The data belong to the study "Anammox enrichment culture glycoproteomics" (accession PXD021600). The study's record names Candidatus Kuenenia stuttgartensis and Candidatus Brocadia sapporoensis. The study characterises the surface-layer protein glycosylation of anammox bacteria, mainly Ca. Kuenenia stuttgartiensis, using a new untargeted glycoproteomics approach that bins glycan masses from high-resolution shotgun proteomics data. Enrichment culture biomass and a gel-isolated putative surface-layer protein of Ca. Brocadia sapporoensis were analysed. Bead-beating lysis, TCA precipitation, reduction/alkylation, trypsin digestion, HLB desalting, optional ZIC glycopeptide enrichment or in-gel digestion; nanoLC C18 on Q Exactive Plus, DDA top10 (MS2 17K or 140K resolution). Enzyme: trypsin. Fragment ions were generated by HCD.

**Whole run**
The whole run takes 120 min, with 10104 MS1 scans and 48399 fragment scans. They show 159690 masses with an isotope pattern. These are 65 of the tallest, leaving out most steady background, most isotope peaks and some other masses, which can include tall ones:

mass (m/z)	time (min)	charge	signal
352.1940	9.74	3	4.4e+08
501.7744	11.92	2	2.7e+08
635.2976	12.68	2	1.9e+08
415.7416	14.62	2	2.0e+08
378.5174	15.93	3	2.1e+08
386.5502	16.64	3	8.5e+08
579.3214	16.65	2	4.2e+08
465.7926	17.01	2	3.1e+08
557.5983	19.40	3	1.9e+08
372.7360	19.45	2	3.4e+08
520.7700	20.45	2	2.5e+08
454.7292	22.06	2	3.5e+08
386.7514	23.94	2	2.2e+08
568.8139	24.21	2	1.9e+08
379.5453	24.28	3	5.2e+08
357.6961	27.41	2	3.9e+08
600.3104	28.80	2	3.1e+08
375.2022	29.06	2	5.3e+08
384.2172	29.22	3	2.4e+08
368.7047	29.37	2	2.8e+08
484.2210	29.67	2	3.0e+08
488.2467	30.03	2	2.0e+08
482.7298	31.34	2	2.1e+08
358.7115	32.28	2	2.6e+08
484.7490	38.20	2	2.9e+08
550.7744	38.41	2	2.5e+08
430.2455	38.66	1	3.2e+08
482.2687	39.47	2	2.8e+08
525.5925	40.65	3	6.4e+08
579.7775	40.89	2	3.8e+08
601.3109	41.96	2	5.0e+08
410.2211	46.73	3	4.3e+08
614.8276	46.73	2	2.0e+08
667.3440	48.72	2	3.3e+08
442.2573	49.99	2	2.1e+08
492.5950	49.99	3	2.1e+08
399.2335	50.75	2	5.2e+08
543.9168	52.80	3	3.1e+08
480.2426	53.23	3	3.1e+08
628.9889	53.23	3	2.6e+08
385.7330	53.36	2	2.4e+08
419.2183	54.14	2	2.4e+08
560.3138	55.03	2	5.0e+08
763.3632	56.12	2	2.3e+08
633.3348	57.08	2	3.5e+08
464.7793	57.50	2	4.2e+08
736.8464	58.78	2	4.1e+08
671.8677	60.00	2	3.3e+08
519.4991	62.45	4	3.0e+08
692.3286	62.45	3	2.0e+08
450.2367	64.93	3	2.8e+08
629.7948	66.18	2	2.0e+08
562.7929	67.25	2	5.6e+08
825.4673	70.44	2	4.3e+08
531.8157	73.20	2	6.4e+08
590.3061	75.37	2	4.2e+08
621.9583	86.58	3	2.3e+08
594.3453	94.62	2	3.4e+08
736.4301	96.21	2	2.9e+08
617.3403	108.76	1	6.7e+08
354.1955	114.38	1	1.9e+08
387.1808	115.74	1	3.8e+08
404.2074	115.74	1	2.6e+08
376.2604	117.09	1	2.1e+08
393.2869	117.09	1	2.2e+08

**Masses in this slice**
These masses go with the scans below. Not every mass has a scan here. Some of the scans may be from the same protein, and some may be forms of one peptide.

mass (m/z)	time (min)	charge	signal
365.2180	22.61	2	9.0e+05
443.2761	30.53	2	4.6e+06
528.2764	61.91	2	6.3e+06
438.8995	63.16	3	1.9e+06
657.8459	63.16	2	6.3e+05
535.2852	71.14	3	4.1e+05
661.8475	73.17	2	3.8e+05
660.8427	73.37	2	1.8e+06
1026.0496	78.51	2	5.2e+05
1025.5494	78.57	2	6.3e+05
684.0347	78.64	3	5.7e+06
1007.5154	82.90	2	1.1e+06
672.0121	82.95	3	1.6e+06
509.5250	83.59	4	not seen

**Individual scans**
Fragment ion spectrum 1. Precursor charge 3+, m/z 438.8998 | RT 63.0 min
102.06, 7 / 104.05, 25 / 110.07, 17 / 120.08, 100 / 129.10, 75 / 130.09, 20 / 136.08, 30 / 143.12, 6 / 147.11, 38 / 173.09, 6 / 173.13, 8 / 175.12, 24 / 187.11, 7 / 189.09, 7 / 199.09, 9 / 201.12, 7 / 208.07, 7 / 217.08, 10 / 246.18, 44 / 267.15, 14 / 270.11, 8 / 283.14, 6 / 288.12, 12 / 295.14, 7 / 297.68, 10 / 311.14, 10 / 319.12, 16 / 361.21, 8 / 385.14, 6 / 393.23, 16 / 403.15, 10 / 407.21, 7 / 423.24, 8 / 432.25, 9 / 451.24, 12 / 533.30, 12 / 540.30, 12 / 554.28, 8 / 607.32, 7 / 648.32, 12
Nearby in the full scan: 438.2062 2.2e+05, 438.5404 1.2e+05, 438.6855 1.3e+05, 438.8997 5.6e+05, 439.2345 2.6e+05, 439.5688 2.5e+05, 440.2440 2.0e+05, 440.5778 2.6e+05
Ranked matches:
* MKFFIDTADVK	confident, 99%
Protein: Probable transaldolase (fsaA, Q1Q794, Kuenenia stuttgartiensis)
Matched peaks: 104.05 is immonium M, 120.08 is immonium F, 129.10 is y1-H2O, 130.09 is y1-NH3, 147.11 is y1, 173.09 is int TA, 189.09 is int DT-CO, 217.08 is int DT, 246.18 is y2, 267.15 is y5 2+, 270.11 is int DTA-H2O, 288.12 is int DTA, 295.14 is int FF, 361.21 is y3, 403.15 is int DTAD, 407.21 is b3, 423.24 is int KFF, 432.25 is y4, 533.30 is y5, 554.28 is b4, 648.32 is y6

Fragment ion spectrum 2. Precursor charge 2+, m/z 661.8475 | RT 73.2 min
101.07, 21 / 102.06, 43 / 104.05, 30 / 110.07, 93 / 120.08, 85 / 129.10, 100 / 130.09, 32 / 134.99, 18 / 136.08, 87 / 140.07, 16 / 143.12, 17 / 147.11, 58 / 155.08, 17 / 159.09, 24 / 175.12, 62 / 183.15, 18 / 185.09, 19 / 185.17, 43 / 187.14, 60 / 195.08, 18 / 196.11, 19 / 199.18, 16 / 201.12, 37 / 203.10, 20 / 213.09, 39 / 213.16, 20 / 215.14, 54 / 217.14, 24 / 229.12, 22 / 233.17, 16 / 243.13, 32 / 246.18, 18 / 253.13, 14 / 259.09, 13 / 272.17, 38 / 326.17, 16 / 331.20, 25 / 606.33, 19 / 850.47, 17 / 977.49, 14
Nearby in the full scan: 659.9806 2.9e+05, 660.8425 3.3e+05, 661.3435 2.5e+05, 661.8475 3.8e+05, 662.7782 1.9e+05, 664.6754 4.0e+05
Ranked matches:
* ETLEEIC(cam)SIVK with an M+2 precursor	possible, 60%
* ETIEEIC(cam)SIVK with an M+2 precursor	unlikely, 25%
Protein: Probable transaldolase (fsaA, Q1Q794, Kuenenia stuttgartiensis)
Matched peaks (best match): 102.06 is a1, 129.10 is y1-H2O, 130.09 is y1-NH3, 147.11 is y1, 203.10 is a2, 213.09 is b2-H2O, 246.18 is y2, 326.17 is b3-H2O, 606.33 is y5, 977.49 is y8

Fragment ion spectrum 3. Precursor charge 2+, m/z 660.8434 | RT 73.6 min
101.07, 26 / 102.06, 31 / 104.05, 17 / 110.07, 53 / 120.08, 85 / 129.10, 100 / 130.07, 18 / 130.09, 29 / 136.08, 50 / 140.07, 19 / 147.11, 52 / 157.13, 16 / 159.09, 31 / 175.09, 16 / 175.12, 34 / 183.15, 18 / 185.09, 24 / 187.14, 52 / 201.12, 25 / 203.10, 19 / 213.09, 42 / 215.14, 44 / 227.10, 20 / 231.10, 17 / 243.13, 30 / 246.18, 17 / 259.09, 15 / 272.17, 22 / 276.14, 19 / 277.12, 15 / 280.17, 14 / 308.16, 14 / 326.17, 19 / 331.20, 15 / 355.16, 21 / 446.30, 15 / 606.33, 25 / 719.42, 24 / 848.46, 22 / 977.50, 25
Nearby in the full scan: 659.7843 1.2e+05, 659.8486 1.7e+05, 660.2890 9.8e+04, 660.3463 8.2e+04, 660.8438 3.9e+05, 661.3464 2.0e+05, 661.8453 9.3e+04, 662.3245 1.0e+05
Ranked matches:
* ETLEEIC(cam)SIVK	likely, 70%
* ETIEEIC(cam)SIVK	unlikely, 30%
Protein: Probable transaldolase (fsaA, Q1Q794, Kuenenia stuttgartiensis)
Matched peaks (best match): 102.06 is a1, 129.10 is y1-H2O, 130.09 is y1-NH3, 147.11 is y1, 203.10 is a2, 213.09 is b2-H2O, 231.10 is b2, 246.18 is y2, 326.17 is b3-H2O, 446.30 is y4, 606.33 is y5, 719.42 is y6, 848.46 is y7, 977.50 is y8

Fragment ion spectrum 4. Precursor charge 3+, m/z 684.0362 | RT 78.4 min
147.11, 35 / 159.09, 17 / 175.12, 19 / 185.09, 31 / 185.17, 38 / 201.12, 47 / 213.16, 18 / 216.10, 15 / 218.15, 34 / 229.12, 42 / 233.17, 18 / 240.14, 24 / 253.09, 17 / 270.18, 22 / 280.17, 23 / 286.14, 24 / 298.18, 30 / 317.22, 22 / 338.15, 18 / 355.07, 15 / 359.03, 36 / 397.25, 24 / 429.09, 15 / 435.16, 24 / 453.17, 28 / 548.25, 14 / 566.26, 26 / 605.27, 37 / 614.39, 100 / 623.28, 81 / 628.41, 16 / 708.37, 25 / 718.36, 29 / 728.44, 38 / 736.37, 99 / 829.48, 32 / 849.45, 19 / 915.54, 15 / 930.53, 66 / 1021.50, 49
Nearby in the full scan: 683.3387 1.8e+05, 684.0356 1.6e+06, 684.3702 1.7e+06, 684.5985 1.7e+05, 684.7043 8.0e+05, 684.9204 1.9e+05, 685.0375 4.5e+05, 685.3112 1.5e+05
Ranked matches:
* EAHDLGILDGVTTNPSLVAK	confident, 99%
Protein: Probable transaldolase (fsaA, Q1Q794, Kuenenia stuttgartiensis)
Matched peaks: 147.11 is y1, 185.09 is int PS, 185.17 is int LV-CO, 201.12 is y2-NH3, 213.16 is int LV, 216.10 is int TN, 218.15 is y2, 229.12 is int DL, 253.09 is int HD, 280.17 is int PSL-H2O, 286.14 is int DLG, 298.18 is int PSL, 317.22 is y3, 338.15 is b3, 397.25 is int PSLV, 435.16 is b4-H2O, 453.17 is b4, 548.25 is b5-H2O, 566.26 is b5, 605.27 is b6-H2O, 614.39 is y6, 623.28 is b6, 708.37 is a7, 718.36 is b7-H2O, 728.44 is y7, 736.37 is b7, 829.48 is y8, 849.45 is b8, 930.53 is y9, 1021.50 is b10

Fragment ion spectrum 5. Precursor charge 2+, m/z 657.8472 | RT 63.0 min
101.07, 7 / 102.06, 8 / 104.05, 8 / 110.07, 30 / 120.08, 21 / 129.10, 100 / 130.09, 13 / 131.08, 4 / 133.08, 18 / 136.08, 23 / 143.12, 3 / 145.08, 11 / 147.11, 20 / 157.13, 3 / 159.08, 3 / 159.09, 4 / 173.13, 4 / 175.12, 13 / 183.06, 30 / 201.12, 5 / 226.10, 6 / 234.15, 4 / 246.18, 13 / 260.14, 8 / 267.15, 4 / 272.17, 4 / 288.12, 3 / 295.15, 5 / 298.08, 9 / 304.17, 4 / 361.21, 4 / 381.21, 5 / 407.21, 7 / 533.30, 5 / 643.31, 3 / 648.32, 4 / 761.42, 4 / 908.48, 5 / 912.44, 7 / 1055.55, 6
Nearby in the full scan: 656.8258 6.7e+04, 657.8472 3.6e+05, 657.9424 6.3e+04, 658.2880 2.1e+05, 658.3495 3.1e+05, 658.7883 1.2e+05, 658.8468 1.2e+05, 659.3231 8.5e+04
Same neutral mass as scan 1, in a different charge state and at about the same time. Recurring here: scan 1's b3, y1, y2, y3, y5, y5 2+ and y6.
Ranked matches:
* MKFFIDTADVK	confident, 99%
Protein: Probable transaldolase (fsaA, Q1Q794, Kuenenia stuttgartiensis)
Matched peaks: 104.05 is immonium M, 120.08 is immonium F, 129.10 is y1-H2O, 130.09 is y1-NH3, 147.11 is y1, 246.18 is y2, 260.14 is b2, 267.15 is y5 2+, 288.12 is int DTA, 361.21 is y3, 407.21 is b3, 533.30 is y5, 648.32 is y6, 761.42 is y7, 908.48 is y8, 1055.55 is y9

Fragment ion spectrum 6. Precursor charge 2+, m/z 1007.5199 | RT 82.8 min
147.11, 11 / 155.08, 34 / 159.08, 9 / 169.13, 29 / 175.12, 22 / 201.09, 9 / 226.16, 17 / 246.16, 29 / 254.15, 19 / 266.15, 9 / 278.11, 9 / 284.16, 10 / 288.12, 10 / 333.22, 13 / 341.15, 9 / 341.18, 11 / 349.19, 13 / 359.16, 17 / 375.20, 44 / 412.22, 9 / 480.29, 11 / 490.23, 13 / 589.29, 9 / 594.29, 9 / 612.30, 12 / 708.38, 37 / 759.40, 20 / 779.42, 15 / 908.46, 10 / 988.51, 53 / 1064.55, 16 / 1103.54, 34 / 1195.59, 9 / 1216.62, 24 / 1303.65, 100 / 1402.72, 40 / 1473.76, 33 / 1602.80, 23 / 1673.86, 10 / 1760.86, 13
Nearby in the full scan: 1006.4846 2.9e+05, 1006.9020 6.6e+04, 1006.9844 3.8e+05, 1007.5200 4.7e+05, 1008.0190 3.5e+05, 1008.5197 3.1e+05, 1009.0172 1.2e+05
Ranked matches:
* GPVSAEAVSLDTQGLVDEAR	probable, 90%
Protein: Probable transaldolase (fsaA, Q1Q794, Kuenenia stuttgartiensis)
Matched peaks: 155.08 is b2, 159.08 is int SA, 175.12 is y1, 201.09 is int AE, 226.16 is a3, 246.16 is y2, 254.15 is b3, 266.15 is int PVS-H2O, 284.16 is int PVS, 288.12 is int SAE, 341.18 is b4, 359.16 is int SAEA, 375.20 is y3, 412.22 is b5, 490.23 is y4, 589.29 is y5, 594.29 is b7-H2O, 612.30 is b7, 759.40 is y7, 988.51 is y9, 1103.54 is y10, 1216.62 is y11, 1303.65 is y12, 1402.72 is y13, 1473.76 is y14, 1602.80 is y15, 1673.86 is y16, 1760.86 is y17

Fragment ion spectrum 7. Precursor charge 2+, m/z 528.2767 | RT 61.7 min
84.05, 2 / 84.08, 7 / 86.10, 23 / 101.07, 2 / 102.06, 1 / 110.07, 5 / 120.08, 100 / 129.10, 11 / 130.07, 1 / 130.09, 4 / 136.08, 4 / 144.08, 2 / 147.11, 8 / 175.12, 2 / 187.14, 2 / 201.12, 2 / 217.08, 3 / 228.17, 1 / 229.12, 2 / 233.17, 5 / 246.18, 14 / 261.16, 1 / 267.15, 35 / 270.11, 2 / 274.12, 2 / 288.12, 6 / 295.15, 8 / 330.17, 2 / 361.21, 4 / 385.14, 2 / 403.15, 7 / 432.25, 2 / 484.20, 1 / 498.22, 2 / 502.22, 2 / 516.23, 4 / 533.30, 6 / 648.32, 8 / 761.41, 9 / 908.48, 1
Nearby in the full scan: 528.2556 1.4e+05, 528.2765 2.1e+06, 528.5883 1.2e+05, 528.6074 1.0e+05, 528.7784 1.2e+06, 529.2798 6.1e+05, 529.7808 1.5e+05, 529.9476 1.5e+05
Compared with scan 1, the neutral mass is about 259.14 Da lighter. The peaks in common include that scan's y1, y2, y3, y4, y5, y5 2+ and y6. Shifted by that mass: that scan's b4 to 295.15 (b2 here).
Ranked matches:
* FFIDTADVK	confident, 99%
Protein: Probable transaldolase (fsaA, Q1Q794, Kuenenia stuttgartiensis)
Matched peaks: 84.08 is immonium K-NH3, 86.10 is immonium L/I, 120.08 is immonium F, 129.10 is y1-H2O, 130.09 is y1-NH3, 147.11 is y1, 201.12 is int ID-CO, 217.08 is int DT, 228.17 is y2-H2O, 229.12 is int ID, 233.17 is int FI-CO, 246.18 is y2, 261.16 is int FI, 267.15 is y5 2+, 270.11 is int DTA-H2O, 288.12 is int DTA, 295.15 is b2, 330.17 is int IDT, 361.21 is y3, 403.15 is int DTAD, 432.25 is y4, 533.30 is y5, 648.32 is y6, 761.41 is y7, 908.48 is y8

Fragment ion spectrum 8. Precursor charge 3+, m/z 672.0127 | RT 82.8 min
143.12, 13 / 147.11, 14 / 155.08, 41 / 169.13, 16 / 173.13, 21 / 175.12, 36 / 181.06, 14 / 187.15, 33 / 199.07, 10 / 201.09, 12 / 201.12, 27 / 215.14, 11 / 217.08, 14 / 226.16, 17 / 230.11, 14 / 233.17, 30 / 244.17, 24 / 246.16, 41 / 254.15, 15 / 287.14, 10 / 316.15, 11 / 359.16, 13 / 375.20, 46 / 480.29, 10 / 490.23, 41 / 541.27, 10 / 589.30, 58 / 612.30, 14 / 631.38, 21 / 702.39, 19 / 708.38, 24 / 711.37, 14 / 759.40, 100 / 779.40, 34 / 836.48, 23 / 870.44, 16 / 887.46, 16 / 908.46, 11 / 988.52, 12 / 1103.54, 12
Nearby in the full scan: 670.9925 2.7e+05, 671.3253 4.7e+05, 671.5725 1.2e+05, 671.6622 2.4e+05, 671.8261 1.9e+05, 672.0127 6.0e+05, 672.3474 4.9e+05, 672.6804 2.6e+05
Same neutral mass as scan 6, in a different charge state and at about the same time. Recurring here: that scan's b7, y1, y2, y3, y4, y5, y7 and y10.
Ranked matches:
* GPVSAEAVSLDTQGLVDEAR	confident, 99%
Protein: Probable transaldolase (fsaA, Q1Q794, Kuenenia stuttgartiensis)
Matched peaks: 155.08 is b2, 173.13 is int SL-CO, 175.12 is y1, 199.07 is int DT-H2O, 201.09 is int AE, 201.12 is int SL, 217.08 is int DT, 226.16 is a3, 230.11 is int TQ, 246.16 is y2, 254.15 is b3, 287.14 is int TQG, 316.15 is int SLD, 359.16 is int SAEA, 375.20 is y3, 490.23 is y4, 541.27 is b6, 589.30 is y5, 612.30 is b7, 702.39 is y6, 711.37 is b8, 759.40 is y7, 870.44 is y8-NH3, 887.46 is y8, 1103.54 is y10

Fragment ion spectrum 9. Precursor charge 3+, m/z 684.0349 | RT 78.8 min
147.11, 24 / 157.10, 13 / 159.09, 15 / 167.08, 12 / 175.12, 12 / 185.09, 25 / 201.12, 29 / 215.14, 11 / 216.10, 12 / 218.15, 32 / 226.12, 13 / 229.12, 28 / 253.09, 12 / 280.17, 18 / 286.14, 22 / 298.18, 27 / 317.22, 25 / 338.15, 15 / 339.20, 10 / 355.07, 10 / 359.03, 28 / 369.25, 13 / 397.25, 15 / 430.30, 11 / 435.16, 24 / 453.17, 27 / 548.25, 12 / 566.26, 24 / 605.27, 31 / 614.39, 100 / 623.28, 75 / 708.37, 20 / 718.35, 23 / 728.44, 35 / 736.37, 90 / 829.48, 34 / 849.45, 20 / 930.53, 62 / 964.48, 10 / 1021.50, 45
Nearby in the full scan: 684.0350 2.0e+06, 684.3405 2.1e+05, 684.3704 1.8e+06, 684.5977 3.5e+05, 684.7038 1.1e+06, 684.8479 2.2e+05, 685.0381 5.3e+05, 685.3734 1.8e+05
Same precursor as scan 4 and at about the same time. The peaks in common include scan 4's b10, y1, y2, y3, y6, y7, y8 and y9.
Ranked matches:
* EAHDLGILDGVTTNPSLVAK	confident, 99%
Protein: Probable transaldolase (fsaA, Q1Q794, Kuenenia stuttgartiensis)
Matched peaks: 147.11 is y1, 157.10 is int GV, 167.08 is int PS-H2O, 185.09 is int PS, 201.12 is y2-NH3, 216.10 is int TN, 218.15 is y2, 229.12 is int DL, 253.09 is int HD, 280.17 is int PSL-H2O, 286.14 is int DLG, 298.18 is int PSL, 317.22 is y3, 338.15 is b3, 397.25 is int PSLV, 430.30 is y4, 435.16 is b4-H2O, 453.17 is b4, 548.25 is b5-H2O, 566.26 is b5, 605.27 is b6-H2O, 614.39 is y6, 623.28 is b6, 708.37 is a7, 718.35 is b7-H2O, 728.44 is y7, 736.37 is b7, 829.48 is y8, 849.45 is b8, 930.53 is y9, 964.48 is b9, 1021.50 is b10

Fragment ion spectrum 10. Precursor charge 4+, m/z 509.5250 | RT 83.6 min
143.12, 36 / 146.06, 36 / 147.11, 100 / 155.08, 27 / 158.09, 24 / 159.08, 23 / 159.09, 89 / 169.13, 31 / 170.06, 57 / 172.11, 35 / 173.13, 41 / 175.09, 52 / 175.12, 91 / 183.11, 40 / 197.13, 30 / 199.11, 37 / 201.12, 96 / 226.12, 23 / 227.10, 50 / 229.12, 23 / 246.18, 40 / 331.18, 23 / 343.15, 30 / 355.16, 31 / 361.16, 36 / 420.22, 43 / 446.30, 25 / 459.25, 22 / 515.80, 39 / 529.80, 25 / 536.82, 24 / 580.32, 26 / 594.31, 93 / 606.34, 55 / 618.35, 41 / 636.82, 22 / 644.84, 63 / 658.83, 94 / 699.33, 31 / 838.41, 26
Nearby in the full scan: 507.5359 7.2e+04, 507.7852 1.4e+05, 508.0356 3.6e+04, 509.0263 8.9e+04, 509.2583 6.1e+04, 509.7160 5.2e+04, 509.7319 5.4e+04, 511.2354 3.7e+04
Ranked matches:
* TGRPFRETLEEIC(cam)SIVK	likely, 70%
* TGRPFRETIEEIC(cam)SIVK	unlikely, 30%
Protein: Probable transaldolase (fsaA, Q1Q794, Kuenenia stuttgartiensis)
Matched peaks (best match): 147.11 is y1, 158.09 is b3 2+, 159.08 is b2, 246.18 is y2, 343.15 is int IC(cam)S-H2O, 361.16 is int IC(cam)S, 446.30 is y4, 529.80 is b9 2+, 594.31 is b10 2+, 606.34 is y5, 658.83 is b11 2+

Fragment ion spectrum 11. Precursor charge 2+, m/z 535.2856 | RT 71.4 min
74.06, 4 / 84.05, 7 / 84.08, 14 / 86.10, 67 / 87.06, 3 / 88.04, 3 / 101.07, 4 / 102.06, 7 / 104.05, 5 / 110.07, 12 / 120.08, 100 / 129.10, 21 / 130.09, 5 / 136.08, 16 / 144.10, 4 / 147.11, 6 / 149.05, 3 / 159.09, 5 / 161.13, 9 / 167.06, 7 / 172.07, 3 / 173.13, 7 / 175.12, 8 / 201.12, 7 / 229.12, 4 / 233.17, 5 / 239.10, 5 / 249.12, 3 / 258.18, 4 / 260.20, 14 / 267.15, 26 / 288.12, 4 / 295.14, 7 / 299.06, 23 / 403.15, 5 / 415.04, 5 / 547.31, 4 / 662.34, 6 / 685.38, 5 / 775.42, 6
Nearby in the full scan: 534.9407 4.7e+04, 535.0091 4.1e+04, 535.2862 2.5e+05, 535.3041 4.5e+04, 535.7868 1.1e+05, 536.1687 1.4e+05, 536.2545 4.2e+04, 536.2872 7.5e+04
Ranked matches: no peptide assigned

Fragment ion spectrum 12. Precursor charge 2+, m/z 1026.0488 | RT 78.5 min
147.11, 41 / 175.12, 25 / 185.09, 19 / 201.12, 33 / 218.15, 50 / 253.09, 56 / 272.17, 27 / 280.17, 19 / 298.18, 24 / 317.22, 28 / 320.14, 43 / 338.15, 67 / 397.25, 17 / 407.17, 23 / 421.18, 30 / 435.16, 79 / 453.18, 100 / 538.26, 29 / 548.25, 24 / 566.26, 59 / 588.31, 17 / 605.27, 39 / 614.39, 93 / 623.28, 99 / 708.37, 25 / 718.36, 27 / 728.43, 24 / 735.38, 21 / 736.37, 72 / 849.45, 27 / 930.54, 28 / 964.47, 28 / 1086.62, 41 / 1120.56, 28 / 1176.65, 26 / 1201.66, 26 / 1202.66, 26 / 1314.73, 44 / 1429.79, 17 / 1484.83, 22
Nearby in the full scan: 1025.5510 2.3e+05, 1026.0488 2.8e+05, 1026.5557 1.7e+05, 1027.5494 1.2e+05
Ranked matches:
* EAHDLGILDGVTTNPSLVAK with an M+1 precursor	confident, 99%
Protein: Probable transaldolase (fsaA, Q1Q794, Kuenenia stuttgartiensis)
Matched peaks: 147.11 is y1, 185.09 is int PS, 201.12 is y2-NH3, 218.15 is y2, 253.09 is int HD, 280.17 is int PSL-H2O, 298.18 is int PSL, 317.22 is y3, 320.14 is b3-H2O, 338.15 is b3, 397.25 is int PSLV, 435.16 is b4-H2O, 453.18 is b4, 538.26 is a5, 548.25 is b5-H2O, 566.26 is b5, 605.27 is b6-H2O, 614.39 is y6, 623.28 is b6, 708.37 is a7, 718.36 is b7-H2O, 728.43 is y7, 736.37 is b7, 849.45 is b8, 930.54 is y9, 964.47 is b9, 1086.62 is y11, 1120.56 is b11, 1201.66 is y12, 1202.66 is y12 iso1, 1314.73 is y13, 1484.83 is y15

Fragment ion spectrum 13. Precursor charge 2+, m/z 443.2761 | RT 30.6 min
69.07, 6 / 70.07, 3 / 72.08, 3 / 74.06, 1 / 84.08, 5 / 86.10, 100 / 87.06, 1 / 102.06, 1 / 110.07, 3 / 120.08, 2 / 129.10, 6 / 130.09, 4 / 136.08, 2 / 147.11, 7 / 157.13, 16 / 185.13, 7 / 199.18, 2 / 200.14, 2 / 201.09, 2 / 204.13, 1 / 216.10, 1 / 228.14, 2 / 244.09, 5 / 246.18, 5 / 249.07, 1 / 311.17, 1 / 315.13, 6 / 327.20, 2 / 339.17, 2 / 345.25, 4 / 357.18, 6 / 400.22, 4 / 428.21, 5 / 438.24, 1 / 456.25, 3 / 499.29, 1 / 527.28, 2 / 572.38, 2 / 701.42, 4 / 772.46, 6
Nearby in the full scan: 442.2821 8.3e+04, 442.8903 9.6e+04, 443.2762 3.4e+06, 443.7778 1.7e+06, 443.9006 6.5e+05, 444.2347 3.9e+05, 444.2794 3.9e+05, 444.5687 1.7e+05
Ranked matches:
* IAENIVVK	confident, 99%
Protein: Probable transaldolase (fsaA, Q1Q794, Kuenenia stuttgartiensis)
Matched peaks: 72.08 is immonium V, 84.08 is immonium K-NH3, 86.10 is immonium L/I, 87.06 is immonium N, 102.06 is immonium E, 129.10 is y1-H2O, 130.09 is y1-NH3, 147.11 is y1, 157.13 is a2, 185.13 is b2, 200.14 is int NI-CO, 201.09 is int AE, 216.10 is int EN-CO, 228.14 is int NI, 244.09 is int EN, 246.18 is y2, 315.13 is int AEN, 327.20 is int NIV, 339.17 is int ENI-H2O, 345.25 is y3, 357.18 is int ENI, 400.22 is a4, 428.21 is b4, 456.25 is int ENIV, 572.38 is y5, 701.42 is y6, 772.46 is y7

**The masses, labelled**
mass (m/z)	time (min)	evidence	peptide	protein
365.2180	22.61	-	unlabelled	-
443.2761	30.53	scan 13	IAENIVVK	fsaA
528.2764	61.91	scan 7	FFIDTADVK	fsaA
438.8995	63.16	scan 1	MKFFIDTADVK	fsaA
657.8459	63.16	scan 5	MKFFIDTADVK	fsaA
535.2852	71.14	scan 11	unlabelled	-
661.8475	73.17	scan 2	ETLEEIC(cam)SIVK with an M+2 precursor (I or L uncertain)	fsaA
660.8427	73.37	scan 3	ETLEEIC(cam)SIVK (I or L uncertain)	fsaA
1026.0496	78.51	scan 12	EAHDLGILDGVTTNPSLVAK with an M+1 precursor	fsaA
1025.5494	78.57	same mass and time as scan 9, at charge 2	EAHDLGILDGVTTNPSLVAK	fsaA
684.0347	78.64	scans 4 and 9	EAHDLGILDGVTTNPSLVAK	fsaA
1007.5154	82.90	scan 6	GPVSAEAVSLDTQGLVDEAR	fsaA
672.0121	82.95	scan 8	GPVSAEAVSLDTQGLVDEAR	fsaA
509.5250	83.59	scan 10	TGRPFRETLEEIC(cam)SIVK (I or L uncertain)	fsaA

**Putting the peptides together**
- Scans 1, 2, 3, 4, 5, 6, 7, 8, 9, 10, 12 and 13: 7 peptides of Probable transaldolase (fsaA, Q1Q794, Kuenenia stuttgartiensis). These scans cover residues 1-11, 15-71 and 76-83 of its 215 residues.